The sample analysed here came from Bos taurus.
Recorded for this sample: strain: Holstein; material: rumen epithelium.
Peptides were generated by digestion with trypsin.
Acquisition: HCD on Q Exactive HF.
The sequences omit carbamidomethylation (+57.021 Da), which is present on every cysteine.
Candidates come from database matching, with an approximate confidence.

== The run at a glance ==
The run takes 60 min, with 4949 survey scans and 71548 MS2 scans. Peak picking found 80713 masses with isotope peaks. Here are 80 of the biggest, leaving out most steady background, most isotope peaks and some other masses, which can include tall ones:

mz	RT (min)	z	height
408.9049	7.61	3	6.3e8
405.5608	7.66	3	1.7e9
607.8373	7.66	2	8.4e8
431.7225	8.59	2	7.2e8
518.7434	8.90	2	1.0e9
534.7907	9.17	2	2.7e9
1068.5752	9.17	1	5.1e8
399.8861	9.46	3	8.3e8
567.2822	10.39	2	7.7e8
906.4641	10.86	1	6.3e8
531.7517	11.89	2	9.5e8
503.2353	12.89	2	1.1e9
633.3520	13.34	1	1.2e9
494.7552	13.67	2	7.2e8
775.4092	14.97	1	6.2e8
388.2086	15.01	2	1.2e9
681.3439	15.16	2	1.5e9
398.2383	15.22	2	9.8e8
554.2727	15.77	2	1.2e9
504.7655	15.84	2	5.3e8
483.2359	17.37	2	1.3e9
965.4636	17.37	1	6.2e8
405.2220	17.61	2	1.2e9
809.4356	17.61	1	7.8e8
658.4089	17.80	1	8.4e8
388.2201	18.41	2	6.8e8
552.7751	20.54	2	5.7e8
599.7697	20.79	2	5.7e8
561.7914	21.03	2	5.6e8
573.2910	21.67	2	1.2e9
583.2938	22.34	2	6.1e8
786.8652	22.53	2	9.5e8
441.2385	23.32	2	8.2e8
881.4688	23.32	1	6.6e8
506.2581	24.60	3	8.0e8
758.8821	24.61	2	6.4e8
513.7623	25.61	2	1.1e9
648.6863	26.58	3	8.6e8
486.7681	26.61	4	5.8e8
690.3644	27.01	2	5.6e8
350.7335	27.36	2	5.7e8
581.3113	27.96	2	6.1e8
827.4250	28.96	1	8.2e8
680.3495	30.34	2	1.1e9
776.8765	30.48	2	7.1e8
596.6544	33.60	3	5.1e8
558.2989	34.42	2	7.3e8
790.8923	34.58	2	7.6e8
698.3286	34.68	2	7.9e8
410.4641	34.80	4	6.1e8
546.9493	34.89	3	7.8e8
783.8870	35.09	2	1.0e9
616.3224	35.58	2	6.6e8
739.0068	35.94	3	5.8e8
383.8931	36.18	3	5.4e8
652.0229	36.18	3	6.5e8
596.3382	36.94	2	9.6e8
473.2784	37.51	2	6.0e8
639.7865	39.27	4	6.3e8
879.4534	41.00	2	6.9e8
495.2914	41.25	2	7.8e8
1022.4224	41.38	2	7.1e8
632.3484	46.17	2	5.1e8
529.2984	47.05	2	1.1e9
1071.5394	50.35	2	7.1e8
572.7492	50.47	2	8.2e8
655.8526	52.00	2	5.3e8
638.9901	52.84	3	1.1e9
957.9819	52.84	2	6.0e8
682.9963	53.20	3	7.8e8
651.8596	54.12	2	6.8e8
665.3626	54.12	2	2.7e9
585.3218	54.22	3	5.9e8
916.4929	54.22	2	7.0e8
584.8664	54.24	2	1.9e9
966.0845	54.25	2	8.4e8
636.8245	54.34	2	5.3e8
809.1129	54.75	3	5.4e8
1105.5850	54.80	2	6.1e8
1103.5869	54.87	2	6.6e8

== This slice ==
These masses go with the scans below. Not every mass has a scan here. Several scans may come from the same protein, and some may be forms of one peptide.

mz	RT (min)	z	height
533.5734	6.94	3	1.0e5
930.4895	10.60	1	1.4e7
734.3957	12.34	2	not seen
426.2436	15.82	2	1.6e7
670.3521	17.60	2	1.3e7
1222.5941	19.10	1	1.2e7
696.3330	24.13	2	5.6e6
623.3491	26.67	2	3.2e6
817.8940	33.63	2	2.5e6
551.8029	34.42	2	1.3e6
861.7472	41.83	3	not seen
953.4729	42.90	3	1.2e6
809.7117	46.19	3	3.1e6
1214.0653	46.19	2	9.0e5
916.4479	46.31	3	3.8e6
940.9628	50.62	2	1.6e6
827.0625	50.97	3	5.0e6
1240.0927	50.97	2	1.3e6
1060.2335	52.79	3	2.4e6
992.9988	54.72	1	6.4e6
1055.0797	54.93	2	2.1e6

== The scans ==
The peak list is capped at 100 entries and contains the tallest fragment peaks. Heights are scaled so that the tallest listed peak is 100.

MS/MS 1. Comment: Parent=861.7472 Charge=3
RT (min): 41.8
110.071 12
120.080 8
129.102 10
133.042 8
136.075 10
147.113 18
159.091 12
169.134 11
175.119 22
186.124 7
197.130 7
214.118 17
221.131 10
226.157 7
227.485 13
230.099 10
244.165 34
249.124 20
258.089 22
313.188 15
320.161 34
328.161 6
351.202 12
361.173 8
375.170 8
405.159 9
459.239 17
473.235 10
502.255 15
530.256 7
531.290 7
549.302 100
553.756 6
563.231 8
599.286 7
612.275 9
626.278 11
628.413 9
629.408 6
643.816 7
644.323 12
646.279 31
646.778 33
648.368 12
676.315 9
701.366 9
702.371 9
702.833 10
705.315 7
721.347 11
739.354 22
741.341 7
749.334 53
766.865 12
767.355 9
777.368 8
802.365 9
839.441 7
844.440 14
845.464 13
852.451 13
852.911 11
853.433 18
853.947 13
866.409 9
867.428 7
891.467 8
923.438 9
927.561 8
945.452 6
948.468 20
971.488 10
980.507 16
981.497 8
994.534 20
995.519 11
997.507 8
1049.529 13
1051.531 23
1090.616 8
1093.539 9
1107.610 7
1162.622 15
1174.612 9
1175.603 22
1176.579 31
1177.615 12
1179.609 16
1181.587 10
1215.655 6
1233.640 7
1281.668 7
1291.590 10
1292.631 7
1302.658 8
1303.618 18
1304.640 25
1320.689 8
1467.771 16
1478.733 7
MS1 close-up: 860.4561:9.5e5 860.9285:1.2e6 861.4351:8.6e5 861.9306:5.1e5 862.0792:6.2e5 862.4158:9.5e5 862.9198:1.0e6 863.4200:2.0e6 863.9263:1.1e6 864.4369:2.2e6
Matches:
1) RYEYHPVCADLQAQILQCYR, 99%
Protein: MICOS complex subunit MIC19 (CHCHD3, Q5E9D3)
Assigned peaks: 175.119 (y1+) | 626.278 (y4+) | 739.354 (y5+) | 852.451 (y6+) | 980.507 (y7+) | 1051.531 (y8+) | 1179.609 (y9+) | 1478.733 (y12+) | 612.275 (b4+) | 749.334 (b5+) | 375.170 (b5++) | 945.452 (b7+) | 473.235 (b7++) | 646.279 (b10++) | 702.833 (b11++) | 766.865 (b12++) | 802.365 (b13++) | 866.409 (b14++) | 313.188 (LQA internal) | 328.161 (QAQ internal) | 110.071 (imm. H) | 133.042 (imm. C(cam)) | 136.075 (imm. Y) | 646.778 (b10++ iso1)

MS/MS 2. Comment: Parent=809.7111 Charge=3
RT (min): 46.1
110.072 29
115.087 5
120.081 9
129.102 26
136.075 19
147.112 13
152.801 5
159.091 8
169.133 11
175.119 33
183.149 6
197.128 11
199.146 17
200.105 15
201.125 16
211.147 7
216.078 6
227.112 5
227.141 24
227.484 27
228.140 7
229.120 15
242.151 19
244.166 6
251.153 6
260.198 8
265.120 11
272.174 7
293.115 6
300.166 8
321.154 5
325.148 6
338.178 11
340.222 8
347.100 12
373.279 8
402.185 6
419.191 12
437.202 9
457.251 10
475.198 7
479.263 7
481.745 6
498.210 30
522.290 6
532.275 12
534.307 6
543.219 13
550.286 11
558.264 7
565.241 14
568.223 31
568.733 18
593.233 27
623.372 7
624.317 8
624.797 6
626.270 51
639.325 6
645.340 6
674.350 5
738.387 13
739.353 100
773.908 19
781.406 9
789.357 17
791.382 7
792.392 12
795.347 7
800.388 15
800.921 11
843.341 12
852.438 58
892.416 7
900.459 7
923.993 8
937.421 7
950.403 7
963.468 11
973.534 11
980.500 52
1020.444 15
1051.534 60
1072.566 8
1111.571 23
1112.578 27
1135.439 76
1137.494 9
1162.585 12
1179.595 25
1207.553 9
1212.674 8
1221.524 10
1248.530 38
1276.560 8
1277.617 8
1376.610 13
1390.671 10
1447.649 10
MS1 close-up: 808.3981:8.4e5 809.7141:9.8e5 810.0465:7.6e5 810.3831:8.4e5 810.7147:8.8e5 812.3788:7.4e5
Relative to scan 1, this peptide measures about 156.11 Da lighter. The peaks in common include that scan's y1+, y4+, y5+, y6+, y7+, y8+ and y9+. Shifted by that mass, divided by the ion's charge: that scan's b5+ to 593.233 (b4+ here), b7+ to 789.357 (b6+ here), b10++ to 568.223 (b9++ here).
Matches:
1) YEYHPVCADLQAQILQCYR, 99%
Protein: MICOS complex subunit MIC19 (CHCHD3, Q5E9D3)
Assigned peaks: 175.119 (y1+) | 338.178 (y2+) | 498.210 (y3+) | 626.270 (y4+) | 739.353 (y5+) | 852.438 (y6+) | 980.500 (y7+) | 1051.534 (y8+) | 1179.595 (y9+) | 293.115 (b2+) | 593.233 (b4+) | 789.357 (b6+) | 475.198 (b7++) | 1135.439 (b9+) | 568.223 (b9++) | 1248.530 (b10+) | 1376.610 (b11+) | 1447.649 (b12+) | 321.154 (y2-NH3+) | 963.468 (y7-NH3+) | 1162.585 (y9-NH3+) | 1390.671 (y11-NH3+) | 892.416 (b15-H2O++) | 265.120 (a2+) | 565.241 (a4+) | 169.133 (PV-CO internal) | 197.128 (PV internal) | 201.125 (DL-CO internal) | 229.120 (DL internal) | 242.151 (LQ internal) | 347.100 (CAD internal) | 543.219 (PVCAD internal) | 110.072 (imm. H) | 136.075 (imm. Y)

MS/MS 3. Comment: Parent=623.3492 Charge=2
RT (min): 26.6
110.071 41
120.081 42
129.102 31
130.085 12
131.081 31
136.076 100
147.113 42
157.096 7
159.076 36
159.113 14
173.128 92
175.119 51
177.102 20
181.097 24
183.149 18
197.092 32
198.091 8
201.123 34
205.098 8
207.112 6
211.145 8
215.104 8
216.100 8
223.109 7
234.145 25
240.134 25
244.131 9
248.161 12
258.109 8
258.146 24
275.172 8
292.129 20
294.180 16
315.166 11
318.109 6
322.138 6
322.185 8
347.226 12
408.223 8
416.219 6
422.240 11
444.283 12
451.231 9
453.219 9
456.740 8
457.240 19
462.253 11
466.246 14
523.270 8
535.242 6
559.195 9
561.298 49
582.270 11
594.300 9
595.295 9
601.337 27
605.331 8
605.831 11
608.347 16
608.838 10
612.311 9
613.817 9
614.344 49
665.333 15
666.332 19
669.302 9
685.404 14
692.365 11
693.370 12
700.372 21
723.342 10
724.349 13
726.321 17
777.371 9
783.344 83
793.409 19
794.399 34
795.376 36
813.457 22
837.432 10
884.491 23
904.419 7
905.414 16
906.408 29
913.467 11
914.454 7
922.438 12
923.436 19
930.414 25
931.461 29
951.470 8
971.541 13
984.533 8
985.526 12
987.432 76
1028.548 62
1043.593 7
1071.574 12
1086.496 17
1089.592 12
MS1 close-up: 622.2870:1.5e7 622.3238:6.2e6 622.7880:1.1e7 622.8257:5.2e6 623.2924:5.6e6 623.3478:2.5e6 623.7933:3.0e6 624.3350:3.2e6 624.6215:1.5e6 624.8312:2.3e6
Matches:
1) SLGSALRPTTSR, 99%
Protein: Vimentin (VIM, P48616)
Assigned peaks: 175.119 (y1+) | 561.298 (y5+) | 201.123 (b2+) | 258.146 (b3+) | 416.219 (b5+) | 685.404 (b7+) | 984.533 (b10+) | 1071.574 (b11+) | 700.372 (y6-NH3+) | 813.457 (y7-NH3+) | 884.491 (y8-NH3+) | 971.541 (y9-NH3+) | 1028.548 (y10-NH3+) | 240.134 (b3-H2O+) | 173.128 (a2+) | 614.344 (parent-H2O++) | 216.100 (GSA internal)

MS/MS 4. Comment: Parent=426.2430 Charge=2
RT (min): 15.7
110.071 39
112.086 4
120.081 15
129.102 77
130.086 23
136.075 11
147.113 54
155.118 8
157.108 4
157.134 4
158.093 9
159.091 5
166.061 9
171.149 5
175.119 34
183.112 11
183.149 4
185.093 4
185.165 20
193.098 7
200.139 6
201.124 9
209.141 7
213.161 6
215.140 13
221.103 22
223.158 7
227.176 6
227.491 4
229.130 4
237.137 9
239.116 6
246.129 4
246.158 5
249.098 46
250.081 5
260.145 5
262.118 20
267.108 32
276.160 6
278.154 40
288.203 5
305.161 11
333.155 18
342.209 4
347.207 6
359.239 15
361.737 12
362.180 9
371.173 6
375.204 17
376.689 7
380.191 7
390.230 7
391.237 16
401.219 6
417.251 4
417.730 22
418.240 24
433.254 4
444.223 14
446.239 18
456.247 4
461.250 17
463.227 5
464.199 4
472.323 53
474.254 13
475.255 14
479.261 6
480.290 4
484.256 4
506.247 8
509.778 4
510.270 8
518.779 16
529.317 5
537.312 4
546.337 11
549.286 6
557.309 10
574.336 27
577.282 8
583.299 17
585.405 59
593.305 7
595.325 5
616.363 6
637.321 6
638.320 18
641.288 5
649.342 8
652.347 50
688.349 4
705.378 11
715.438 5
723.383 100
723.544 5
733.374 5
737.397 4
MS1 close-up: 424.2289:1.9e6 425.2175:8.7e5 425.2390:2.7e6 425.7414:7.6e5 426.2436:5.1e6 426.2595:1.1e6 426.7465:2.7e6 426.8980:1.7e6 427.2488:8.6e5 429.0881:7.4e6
Matches:
1) KAGGFLMK, 99%
Protein: Phosphoglycerate kinase 1 (PGK1, Q3T0P6)
Assigned peaks: 147.113 (y1+) | 278.154 (y2+) | 391.237 (y3+) | 595.325 (y5+) | 652.347 (y6+) | 723.383 (y7+) | 200.139 (b2+) | 461.250 (b5+) | 574.336 (b6+) | 705.378 (b7+) | 129.102 (y1-H2O+) | 130.086 (y1-NH3+) | 260.145 (y2-H2O+) | 183.112 (b2-NH3+) | 444.223 (b5-NH3+) | 557.309 (b6-NH3+) | 688.349 (b7-NH3+) | 433.254 (a5+) | 546.337 (a6+) | 417.730 (parent-NH3++) | 262.118 (GGF internal) | 333.155 (AGGF internal) | 375.204 (GGFL internal) | 120.081 (imm. F)
Likely also present: EHLLLAR, charge 2, m/z 426.26; its peaks: 175.119 (y1+) | 246.158 (y2+) | 267.108 (b2+) | 359.239 (y3+) | 380.191 (b3+) | 472.323 (y4+) | 585.405 (y5+)

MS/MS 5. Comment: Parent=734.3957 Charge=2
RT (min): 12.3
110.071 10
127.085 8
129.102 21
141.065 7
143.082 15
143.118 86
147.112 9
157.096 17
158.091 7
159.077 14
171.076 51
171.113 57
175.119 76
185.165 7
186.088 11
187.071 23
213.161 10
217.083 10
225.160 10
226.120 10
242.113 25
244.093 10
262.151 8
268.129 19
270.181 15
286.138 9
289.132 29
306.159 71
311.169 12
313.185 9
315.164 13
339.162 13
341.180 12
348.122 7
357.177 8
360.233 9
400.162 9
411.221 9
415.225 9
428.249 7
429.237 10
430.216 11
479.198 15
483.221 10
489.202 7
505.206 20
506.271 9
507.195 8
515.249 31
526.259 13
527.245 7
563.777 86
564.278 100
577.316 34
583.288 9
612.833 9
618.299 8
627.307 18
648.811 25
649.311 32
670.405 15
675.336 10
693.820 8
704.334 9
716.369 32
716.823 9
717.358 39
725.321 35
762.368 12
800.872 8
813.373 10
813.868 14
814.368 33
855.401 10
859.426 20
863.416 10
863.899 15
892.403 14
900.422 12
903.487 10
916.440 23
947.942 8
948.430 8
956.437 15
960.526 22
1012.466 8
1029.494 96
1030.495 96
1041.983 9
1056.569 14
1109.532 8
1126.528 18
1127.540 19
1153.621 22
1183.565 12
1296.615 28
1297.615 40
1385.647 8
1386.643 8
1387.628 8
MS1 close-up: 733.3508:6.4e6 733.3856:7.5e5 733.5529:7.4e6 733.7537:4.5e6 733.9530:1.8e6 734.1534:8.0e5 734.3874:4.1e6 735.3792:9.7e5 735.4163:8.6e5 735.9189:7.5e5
Matches:
1) KDAPPMEKPEVVK, 90%
Protein: Small ribosomal subunit protein uS19 (RPS15, Q56K10)
Assigned peaks: 147.112 (y1+) | 1056.569 (y9+) | 1153.621 (y10+) | 577.316 (y10++) | 612.833 (y11++) | 315.164 (b3+) | 129.102 (y1-H2O+) | 226.120 (b2-H2O+)

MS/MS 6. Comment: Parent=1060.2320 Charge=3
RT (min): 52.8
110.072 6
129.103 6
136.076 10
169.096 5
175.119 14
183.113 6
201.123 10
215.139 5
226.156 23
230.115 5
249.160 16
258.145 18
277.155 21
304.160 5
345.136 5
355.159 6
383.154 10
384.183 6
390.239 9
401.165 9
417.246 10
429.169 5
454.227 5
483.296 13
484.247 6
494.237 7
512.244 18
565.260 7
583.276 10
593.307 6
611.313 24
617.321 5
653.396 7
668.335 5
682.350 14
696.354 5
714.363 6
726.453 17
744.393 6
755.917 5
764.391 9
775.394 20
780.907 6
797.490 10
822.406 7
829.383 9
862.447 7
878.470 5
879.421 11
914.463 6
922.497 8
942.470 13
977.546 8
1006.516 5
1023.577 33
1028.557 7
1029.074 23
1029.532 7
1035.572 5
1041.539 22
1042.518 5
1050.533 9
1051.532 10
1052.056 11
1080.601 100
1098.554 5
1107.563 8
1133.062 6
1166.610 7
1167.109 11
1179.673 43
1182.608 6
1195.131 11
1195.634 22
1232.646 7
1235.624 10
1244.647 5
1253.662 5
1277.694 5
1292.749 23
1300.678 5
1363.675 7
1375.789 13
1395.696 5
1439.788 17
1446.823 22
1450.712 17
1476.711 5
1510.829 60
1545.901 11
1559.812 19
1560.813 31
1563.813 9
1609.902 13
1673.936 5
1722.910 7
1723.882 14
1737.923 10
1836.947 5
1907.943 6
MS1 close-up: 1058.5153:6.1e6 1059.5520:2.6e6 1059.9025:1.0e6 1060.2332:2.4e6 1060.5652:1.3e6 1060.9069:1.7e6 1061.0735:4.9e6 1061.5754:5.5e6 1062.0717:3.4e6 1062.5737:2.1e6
Matches:
1) YIIATQVGPGPQVLDDPGAHLLGPDGLPKPAA as its M+1 isotope, 60%
2) YIIATQ(deam)VGPGPQVLDDPGAHLLGPDGLPKPAA, 15%
3) YIIATQVGPGPQ(deam)VLDDPGAHLLGPDGLPKPAA, 10%
Protein: Diphosphomevalonate decarboxylase (MVD, Q0P570)
Assigned peaks, taking the likeliest candidate: 258.145 (y3+) | 483.296 (y5+) | 653.396 (y7+) | 922.497 (y10+) | 1035.572 (y11+) | 1510.829 (y16+) | 755.917 (y16++) | 1166.610 (y24++) | 1195.131 (y25++) | 1244.647 (y26++) | 277.155 (b2+) | 390.239 (b3+) | 1722.910 (y18-H2O+) | 1723.882 (y18-NH3+) | 862.447 (y18-NH3++) | 1836.947 (y19-NH3+) | 1006.516 (b20-H2O++) | 249.160 (a2+) | 110.072 (imm. H) | 136.076 (imm. Y) | 1167.109 (y24++ iso1) | 1195.634 (y25++ iso1)

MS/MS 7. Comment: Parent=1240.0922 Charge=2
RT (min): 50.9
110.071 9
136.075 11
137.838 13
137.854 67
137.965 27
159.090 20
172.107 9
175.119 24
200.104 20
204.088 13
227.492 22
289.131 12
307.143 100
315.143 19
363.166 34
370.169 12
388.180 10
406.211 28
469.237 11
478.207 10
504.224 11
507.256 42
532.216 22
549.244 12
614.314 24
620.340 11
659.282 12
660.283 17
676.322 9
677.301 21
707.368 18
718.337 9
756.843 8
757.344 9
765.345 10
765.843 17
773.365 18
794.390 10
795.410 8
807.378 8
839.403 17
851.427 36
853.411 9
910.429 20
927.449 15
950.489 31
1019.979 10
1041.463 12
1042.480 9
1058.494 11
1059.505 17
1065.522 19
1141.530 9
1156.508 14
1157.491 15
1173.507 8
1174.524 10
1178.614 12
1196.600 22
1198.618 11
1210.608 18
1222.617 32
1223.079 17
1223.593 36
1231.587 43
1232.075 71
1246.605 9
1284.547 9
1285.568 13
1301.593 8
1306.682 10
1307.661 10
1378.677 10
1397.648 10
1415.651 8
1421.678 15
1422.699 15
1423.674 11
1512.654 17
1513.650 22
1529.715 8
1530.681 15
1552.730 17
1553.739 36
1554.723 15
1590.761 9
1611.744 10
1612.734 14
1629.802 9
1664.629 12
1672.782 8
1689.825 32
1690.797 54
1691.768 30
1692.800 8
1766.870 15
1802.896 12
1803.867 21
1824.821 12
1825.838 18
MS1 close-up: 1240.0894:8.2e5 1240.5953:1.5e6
Matches:
1) QAYWQIHMDQLDVGSSLTVCK, 99%
Protein: Cathepsin D (CTSD, P80209)
Assigned peaks: 307.143 (y2+) | 406.211 (y3+) | 507.256 (y4+) | 620.340 (y5+) | 707.368 (y6+) | 851.427 (y8+) | 950.489 (y9+) | 1065.522 (y10+) | 1178.614 (y11+) | 1306.682 (y12+) | 1421.678 (y13+) | 1552.730 (y14+) | 1689.825 (y15+) | 1802.896 (y16+) | 200.104 (b2+) | 363.166 (b3+) | 549.244 (b4+) | 677.301 (b5+) | 927.449 (b7+) | 1058.494 (b8+) | 1173.507 (b9+) | 1301.593 (b10+) | 765.345 (b12++) | 289.131 (y2-H2O+) | 1672.782 (y15-NH3+) | 532.216 (b4-NH3+) | 659.282 (b5-H2O+) | 660.283 (b5-NH3+) | 773.365 (b6-NH3+) | 910.429 (b7-NH3+) | 1041.463 (b8-NH3+) | 1156.508 (b9-NH3+) | 1284.547 (b10-NH3+) | 1397.648 (b11-NH3+) | 1512.654 (b12-NH3+) | 756.843 (b12-NH3++) | 1611.744 (b13-NH3+) | 172.107 (a2+) | 1231.587 (parent-NH3++) | 315.143 (WQ internal) | 478.207 (YWQ internal) | 110.071 (imm. H) | 136.075 (imm. Y) | 159.090 (imm. W) | 757.344 (b12-NH3++ iso1) | 765.843 (b12++ iso1) | 1513.650 (b12-NH3+ iso1) | 1612.734 (b13-NH3+ iso1)

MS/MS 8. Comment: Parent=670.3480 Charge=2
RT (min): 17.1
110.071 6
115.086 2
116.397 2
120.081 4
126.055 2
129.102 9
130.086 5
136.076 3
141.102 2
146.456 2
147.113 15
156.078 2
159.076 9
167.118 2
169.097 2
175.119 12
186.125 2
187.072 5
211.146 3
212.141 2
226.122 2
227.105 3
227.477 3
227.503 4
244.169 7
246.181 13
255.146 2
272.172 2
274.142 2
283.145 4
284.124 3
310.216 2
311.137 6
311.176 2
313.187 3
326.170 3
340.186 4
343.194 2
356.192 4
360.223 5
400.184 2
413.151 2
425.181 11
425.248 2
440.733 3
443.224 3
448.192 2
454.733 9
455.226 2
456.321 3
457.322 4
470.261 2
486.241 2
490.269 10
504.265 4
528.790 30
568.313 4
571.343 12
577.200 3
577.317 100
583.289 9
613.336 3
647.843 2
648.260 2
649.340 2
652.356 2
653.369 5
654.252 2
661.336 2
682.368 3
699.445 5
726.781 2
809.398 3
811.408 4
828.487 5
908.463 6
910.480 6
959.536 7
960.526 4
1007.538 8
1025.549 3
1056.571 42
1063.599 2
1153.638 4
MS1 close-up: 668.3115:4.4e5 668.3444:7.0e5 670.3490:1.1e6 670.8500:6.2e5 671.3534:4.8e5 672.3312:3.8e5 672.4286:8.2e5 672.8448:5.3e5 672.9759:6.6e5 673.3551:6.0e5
Compared with scan 5, the neutral mass is about 128.10 Da lighter. The peaks in common include scan 5's y1+, y9+, y10+ and y10++. Moved by the same mass: scan 5's b3+ to 187.072 (b2+ here).
Matches:
1) DAPPMEKPEVVK, 99%
Protein: Small ribosomal subunit protein uS19 (RPS15, Q56K10)
Assigned peaks: 147.113 (y1+) | 246.181 (y2+) | 571.343 (y5+) | 699.445 (y6+) | 828.487 (y7+) | 959.536 (y8+) | 1056.571 (y9+) | 528.790 (y9++) | 1153.638 (y10+) | 577.317 (y10++) | 187.072 (b2+) | 284.124 (b3+) | 129.102 (y1-H2O+) | 130.086 (y1-NH3+) | 568.313 (y10-H2O++) | 159.076 (a2+) | 661.336 (parent-H2O++) | 141.102 (AP-CO internal) | 169.097 (AP internal) | 227.105 (PE internal) | 326.170 (PEV internal) | 486.241 (PMEK internal) | 583.289 (PPMEK internal)

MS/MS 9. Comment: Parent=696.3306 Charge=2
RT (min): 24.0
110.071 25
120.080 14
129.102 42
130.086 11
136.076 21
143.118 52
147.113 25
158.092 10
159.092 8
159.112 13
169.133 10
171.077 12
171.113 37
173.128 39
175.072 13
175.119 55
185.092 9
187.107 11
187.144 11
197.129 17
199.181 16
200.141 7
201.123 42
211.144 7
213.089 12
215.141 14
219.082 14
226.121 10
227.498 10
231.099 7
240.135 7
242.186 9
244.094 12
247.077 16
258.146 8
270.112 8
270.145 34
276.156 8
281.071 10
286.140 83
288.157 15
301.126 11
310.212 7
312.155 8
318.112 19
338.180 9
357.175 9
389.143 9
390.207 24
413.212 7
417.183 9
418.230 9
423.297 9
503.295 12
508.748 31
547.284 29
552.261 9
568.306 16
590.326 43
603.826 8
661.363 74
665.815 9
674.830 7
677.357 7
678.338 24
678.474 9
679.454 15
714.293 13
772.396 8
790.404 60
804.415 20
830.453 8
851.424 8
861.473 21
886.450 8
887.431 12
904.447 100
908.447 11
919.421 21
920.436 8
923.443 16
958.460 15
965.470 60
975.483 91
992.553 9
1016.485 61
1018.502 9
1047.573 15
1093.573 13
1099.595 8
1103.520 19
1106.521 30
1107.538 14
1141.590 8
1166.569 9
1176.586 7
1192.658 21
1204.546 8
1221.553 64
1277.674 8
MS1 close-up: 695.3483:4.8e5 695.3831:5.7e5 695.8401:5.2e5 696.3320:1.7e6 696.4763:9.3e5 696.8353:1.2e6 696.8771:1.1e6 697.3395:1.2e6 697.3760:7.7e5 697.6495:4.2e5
Matches:
1) AVDMANEASLSGAR, 99%
Protein: sn-1-specific diacylglycerol lipase ABHD11 (ABHD11, Q3SZ73)
Assigned peaks: 175.119 (y1+) | 390.207 (y4+) | 503.295 (y5+) | 590.326 (y6+) | 661.363 (y7+) | 790.404 (y8+) | 904.447 (y9+) | 975.483 (y10+) | 1106.521 (y11+) | 1221.553 (y12+) | 171.113 (b2+) | 286.140 (b3+) | 417.183 (b4+) | 158.092 (y1-NH3+) | 772.396 (y8-H2O+) | 958.460 (y10-NH3+) | 143.118 (a2+) | 258.146 (a3+) | 173.128 (SL-CO internal) | 201.123 (SL internal) | 244.094 (NE internal) | 270.145 (SLS-H2O internal) | 288.157 (SLS internal) | 318.112 (DMA internal)

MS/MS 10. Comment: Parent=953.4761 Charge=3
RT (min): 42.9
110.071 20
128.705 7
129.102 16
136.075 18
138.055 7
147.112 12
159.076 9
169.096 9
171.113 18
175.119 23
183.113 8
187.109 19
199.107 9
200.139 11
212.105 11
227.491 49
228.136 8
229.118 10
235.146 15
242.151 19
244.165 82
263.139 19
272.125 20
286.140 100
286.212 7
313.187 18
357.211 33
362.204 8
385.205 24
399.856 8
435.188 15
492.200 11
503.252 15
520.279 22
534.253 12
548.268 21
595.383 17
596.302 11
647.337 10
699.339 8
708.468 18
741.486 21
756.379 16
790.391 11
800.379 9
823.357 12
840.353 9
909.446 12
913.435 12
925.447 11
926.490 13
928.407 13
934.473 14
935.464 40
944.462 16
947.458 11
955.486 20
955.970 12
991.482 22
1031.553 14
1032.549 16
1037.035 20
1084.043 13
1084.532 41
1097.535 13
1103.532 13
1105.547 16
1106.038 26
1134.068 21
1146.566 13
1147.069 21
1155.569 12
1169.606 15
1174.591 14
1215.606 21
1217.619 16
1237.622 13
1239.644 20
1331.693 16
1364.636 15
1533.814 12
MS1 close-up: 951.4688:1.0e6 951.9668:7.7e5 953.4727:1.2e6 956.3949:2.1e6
Matches:
1) LGDVYVNDAFGTAHRAHSSMVGVN(deam)LPK as its M+2 isotope, 50%
2) LGDVYVN(deam)DAFGTAHRAHSSMVGVNLPK as its M+2 isotope, 40%
Protein: Phosphoglycerate kinase 1 (PGK1, Q3T0P6)
Assigned peaks, taking the likeliest candidate: 147.112 (y1+) | 244.165 (y2+) | 1032.549 (y10+) | 1169.606 (y11+) | 1533.814 (y14+) | 955.486 (y18++) | 1105.547 (y21++) | 171.113 (b2+) | 286.140 (b3+) | 385.205 (b4+) | 548.268 (b5+) | 647.337 (b6+) | 947.458 (b9+) | 129.102 (y1-H2O+) | 1146.566 (y22-NH3++) | 800.379 (b15-NH3++) | 1106.038 (b21-H2O++) | 357.211 (a4+) | 520.279 (a5+) | 272.125 (GDV internal) | 435.188 (GDVY internal) | 110.071 (imm. H) | 136.075 (imm. Y) | 1147.069 (y22-NH3++ iso1)

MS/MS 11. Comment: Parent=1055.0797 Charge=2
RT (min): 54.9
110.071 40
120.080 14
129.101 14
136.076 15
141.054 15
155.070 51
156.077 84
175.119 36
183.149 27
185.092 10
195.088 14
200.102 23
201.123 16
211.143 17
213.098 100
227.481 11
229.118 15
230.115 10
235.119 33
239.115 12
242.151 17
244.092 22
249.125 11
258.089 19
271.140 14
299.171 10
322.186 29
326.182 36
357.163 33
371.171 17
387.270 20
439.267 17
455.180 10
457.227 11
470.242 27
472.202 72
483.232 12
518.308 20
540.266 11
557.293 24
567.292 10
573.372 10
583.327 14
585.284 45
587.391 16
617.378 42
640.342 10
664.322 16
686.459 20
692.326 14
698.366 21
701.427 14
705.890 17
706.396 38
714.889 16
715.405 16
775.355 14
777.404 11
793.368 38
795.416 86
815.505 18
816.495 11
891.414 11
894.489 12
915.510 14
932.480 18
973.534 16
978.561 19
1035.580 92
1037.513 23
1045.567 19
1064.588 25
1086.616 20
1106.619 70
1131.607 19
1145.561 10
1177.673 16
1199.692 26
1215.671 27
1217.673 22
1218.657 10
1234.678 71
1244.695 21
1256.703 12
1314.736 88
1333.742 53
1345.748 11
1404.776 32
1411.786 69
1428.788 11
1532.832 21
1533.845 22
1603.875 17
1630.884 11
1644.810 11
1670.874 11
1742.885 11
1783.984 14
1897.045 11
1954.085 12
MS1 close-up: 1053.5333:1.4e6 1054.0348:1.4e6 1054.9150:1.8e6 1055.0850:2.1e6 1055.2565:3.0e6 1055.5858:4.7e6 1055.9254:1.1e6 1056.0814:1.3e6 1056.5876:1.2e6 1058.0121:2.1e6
Matches:
1) DLQDLLPHLGLVPCVLIGH, 99%
Protein: sn-1-specific diacylglycerol lipase ABHD11 (ABHD11, Q3SZ73)
Assigned peaks: 156.077 (y1+) | 213.098 (y2+) | 326.182 (y3+) | 439.267 (y4+) | 894.489 (y8+) | 1064.588 (y10+) | 1177.673 (y11+) | 229.118 (b2+) | 472.202 (b4+) | 585.284 (b5+) | 698.366 (b6+) | 795.416 (b7+) | 932.480 (b8+) | 1045.567 (b9+) | 1215.671 (b11+) | 1314.736 (b12+) | 1411.786 (b13+) | 706.396 (b13++) | 1670.874 (b15+) | 1783.984 (b16+) | 1897.045 (b17+) | 1954.085 (b18+) | 195.088 (y2-H2O+) | 455.180 (b4-NH3+) | 777.404 (b7-H2O+) | 201.123 (a2+) | 557.293 (a5+) | 470.242 (LVPC internal) | 518.308 (PHLGL internal) | 583.327 (PCVLI internal) | 617.378 (PHLGLV internal) | 640.342 (PCVLIG internal) | 110.071 (imm. H)

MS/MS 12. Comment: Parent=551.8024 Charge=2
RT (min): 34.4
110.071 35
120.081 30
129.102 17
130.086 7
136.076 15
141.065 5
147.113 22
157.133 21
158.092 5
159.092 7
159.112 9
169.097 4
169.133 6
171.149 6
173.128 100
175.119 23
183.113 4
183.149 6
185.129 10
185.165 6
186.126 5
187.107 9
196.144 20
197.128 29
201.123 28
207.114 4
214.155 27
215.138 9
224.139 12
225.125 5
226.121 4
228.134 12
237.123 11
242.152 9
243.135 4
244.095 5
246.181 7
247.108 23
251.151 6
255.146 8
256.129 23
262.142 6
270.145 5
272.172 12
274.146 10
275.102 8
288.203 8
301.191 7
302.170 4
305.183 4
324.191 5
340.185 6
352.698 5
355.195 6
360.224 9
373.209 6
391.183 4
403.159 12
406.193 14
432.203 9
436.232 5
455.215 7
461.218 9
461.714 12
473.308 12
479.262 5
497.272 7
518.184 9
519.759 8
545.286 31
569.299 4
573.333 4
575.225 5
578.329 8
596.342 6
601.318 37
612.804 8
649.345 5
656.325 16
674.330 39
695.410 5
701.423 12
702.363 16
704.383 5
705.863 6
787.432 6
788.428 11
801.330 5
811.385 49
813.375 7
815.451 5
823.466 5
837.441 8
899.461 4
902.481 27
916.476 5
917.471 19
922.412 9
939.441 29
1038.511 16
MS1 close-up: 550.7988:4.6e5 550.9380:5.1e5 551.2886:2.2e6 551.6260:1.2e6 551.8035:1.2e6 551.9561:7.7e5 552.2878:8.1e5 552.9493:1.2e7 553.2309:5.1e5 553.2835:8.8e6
Matches: no peptide assigned
Part of the spectrum fits: QLVSSVVQHELCPR, charge 3, m/z 551.29; its peaks: 175.119 (y1+) | 242.152 (b2+) | 272.172 (y2+) | 432.203 (y3+) | 545.286 (y4+) | 674.330 (y5+) | 811.385 (y6+) | 939.441 (y7+) | 1038.511 (y8+)

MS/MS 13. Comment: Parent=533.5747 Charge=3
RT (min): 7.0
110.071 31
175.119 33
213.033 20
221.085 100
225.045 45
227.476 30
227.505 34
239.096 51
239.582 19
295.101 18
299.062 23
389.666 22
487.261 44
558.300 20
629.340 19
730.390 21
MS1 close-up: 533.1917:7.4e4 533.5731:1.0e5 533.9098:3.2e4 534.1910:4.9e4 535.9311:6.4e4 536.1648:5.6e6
Matches: not identified

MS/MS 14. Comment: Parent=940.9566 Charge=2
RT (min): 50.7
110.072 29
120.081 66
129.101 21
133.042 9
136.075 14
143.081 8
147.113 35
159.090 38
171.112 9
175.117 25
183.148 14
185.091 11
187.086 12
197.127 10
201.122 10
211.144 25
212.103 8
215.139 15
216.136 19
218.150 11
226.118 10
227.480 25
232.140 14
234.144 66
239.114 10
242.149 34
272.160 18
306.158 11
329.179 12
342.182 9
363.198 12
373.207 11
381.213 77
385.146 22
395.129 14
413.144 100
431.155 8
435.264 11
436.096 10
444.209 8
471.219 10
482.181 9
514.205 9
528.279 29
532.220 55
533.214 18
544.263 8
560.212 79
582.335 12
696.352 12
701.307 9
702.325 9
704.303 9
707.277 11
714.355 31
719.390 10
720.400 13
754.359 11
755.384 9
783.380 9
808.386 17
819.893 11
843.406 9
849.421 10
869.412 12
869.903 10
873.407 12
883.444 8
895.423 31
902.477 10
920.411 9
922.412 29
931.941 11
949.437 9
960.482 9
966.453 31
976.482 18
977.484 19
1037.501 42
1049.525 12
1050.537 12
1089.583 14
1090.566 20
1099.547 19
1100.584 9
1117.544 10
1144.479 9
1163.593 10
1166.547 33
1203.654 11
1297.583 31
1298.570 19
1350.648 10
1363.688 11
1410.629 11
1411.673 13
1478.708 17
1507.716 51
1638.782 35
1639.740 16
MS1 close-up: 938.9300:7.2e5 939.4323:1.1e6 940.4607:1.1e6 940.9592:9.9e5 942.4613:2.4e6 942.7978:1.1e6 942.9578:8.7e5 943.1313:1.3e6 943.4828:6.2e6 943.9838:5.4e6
Matches:
1) TGLTPLMEAASGGYAEVGR as its M+1 isotope, 90%
Assigned peaks: 175.117 (y1+) | 232.140 (y2+) | 808.386 (y8+) | 895.423 (y9+) | 966.453 (y10+) | 1037.501 (y11+) | 1166.547 (y12+) | 1297.583 (y13+) | 1507.716 (y15+) | 754.359 (y15++) | 272.160 (b3+) | 373.207 (b4+) | 949.437 (y10-NH3+) | 931.941 (parent-NH3++) | 136.075 (imm. Y)

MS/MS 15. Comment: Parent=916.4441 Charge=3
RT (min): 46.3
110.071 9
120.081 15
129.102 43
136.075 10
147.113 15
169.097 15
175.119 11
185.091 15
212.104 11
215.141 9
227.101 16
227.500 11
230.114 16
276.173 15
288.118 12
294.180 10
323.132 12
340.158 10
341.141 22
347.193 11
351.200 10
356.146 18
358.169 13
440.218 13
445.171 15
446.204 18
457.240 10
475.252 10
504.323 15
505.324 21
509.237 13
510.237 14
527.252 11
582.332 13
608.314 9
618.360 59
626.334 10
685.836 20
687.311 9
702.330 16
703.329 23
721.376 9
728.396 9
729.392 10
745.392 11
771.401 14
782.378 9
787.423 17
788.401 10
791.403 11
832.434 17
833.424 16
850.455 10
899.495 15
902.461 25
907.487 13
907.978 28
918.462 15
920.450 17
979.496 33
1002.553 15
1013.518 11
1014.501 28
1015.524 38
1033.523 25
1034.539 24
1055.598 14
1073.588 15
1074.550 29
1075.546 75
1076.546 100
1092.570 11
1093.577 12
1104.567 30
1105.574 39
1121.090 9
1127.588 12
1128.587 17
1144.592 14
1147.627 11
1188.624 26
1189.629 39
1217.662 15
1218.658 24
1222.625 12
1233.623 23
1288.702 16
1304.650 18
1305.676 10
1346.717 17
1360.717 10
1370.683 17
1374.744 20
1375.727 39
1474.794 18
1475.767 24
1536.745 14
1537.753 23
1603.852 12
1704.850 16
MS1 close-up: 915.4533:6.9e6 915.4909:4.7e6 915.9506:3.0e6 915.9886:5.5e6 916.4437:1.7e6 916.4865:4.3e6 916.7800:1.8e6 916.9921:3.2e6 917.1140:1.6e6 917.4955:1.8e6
Matches:
1) FKPAYNPYTEPSMEIFSYHQGLK, 90%
Protein: Phenylalanine--tRNA ligase alpha subunit (FARSA, A7MBD4)
Assigned peaks: 147.113 (y1+) | 582.332 (y5+) | 745.392 (y6+) | 832.434 (y7+) | 979.496 (y8+) | 1092.570 (y9+) | 1536.745 (y13+) | 276.173 (b2+) | 721.376 (b6+) | 129.102 (y1-H2O+) | 1075.546 (y9-NH3+) | 110.071 (imm. H) | 120.081 (imm. F) | 136.075 (imm. Y) | 1076.546 (y9-NH3+ iso1) | 1093.577 (y9+ iso1) | 1537.753 (y13+ iso1)

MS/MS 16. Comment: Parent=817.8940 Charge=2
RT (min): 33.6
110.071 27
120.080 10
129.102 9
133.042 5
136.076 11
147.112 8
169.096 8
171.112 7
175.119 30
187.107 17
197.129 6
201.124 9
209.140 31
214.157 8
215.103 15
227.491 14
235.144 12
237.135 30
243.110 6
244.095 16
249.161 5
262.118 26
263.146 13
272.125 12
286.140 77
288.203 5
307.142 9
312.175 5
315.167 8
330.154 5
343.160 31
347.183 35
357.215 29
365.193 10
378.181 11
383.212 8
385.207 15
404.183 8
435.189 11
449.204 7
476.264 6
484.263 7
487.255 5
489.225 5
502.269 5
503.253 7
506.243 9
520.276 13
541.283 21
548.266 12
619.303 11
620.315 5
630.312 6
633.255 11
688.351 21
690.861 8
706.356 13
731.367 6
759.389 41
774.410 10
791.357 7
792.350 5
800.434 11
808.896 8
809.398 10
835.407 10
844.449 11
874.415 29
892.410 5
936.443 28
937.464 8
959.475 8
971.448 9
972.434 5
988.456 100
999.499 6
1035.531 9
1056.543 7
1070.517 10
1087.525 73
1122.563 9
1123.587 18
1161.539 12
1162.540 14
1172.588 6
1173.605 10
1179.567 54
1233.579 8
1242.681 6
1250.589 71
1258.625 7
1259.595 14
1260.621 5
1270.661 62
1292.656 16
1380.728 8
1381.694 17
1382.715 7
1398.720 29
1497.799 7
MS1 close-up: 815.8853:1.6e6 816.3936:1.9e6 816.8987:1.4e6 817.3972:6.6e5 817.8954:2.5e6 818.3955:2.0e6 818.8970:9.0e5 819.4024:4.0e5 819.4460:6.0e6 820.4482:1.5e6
Matches:
1) LGDVYVNDAFGTAHR, 99%
Protein: Phosphoglycerate kinase 1 (PGK1, Q3T0P6)
Assigned peaks: 175.119 (y1+) | 312.175 (y2+) | 383.212 (y3+) | 484.263 (y4+) | 541.283 (y5+) | 688.351 (y6+) | 759.389 (y7+) | 874.415 (y8+) | 988.456 (y9+) | 1087.525 (y10+) | 1250.589 (y11+) | 171.112 (b2+) | 286.140 (b3+) | 385.207 (b4+) | 548.266 (b5+) | 357.215 (a4+) | 520.276 (a5+) | 808.896 (parent-H2O++) | 272.125 (GDV internal) | 435.189 (GDVY internal) | 110.071 (imm. H) | 120.080 (imm. F) | 136.076 (imm. Y) | 809.398 (parent-H2O++ iso1)

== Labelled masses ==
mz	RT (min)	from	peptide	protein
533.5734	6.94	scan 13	unknown	-
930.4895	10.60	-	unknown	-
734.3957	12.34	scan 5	KDAPPMEKPEVVK	RPS15
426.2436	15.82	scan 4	KAGGFLMK	PGK1
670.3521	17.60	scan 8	DAPPMEKPEVVK	RPS15
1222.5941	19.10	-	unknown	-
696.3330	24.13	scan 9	AVDMANEASLSGAR	ABHD11
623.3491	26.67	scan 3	SLGSALRPTTSR	VIM
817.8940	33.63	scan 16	LGDVYVNDAFGTAHR	PGK1
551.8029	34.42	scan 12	unknown	-
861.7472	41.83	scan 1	RYEYHPVCADLQAQILQCYR	CHCHD3
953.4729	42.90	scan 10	LGDVYVNDAFGTAHRAHSSMVGVN(deam)LPK as its M+2 isotope (uncertain)	PGK1
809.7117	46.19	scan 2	YEYHPVCADLQAQILQCYR	CHCHD3
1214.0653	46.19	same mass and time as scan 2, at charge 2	YEYHPVCADLQAQILQCYR	CHCHD3
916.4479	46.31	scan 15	FKPAYNPYTEPSMEIFSYHQGLK	FARSA
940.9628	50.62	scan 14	TGLTPLMEAASGGYAEVGR as its M+1 isotope	-
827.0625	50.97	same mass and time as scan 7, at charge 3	QAYWQIHMDQLDVGSSLTVCK	CTSD
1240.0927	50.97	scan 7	QAYWQIHMDQLDVGSSLTVCK	CTSD
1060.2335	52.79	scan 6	YIIATQVGPGPQVLDDPGAHLLGPDGLPKPAA as its M+1 isotope (modification uncertain)	MVD
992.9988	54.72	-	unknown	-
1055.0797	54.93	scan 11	DLQDLLPHLGLVPCVLIGH	ABHD11

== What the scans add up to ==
- Scans 1 and 2: 2 peptides of MICOS complex subunit MIC19 (CHCHD3, Q5E9D3). These scans cover residues 176-195 of its 227 residues.
- Scans 4, 10 and 16: 3 peptides of Phosphoglycerate kinase 1 (PGK1, Q3T0P6). These scans cover residues 157-191 of its 417 residues.
- Scans 5 and 8: 2 peptides of Small ribosomal subunit protein uS19 (RPS15, Q56K10). These scans cover residues 65-77 of its 145 residues.
- Scans 9 and 11: 2 peptides of sn-1-specific diacylglycerol lipase ABHD11 (ABHD11, Q3SZ73). These scans cover residues 110-128 and 174-187 of its 303 residues.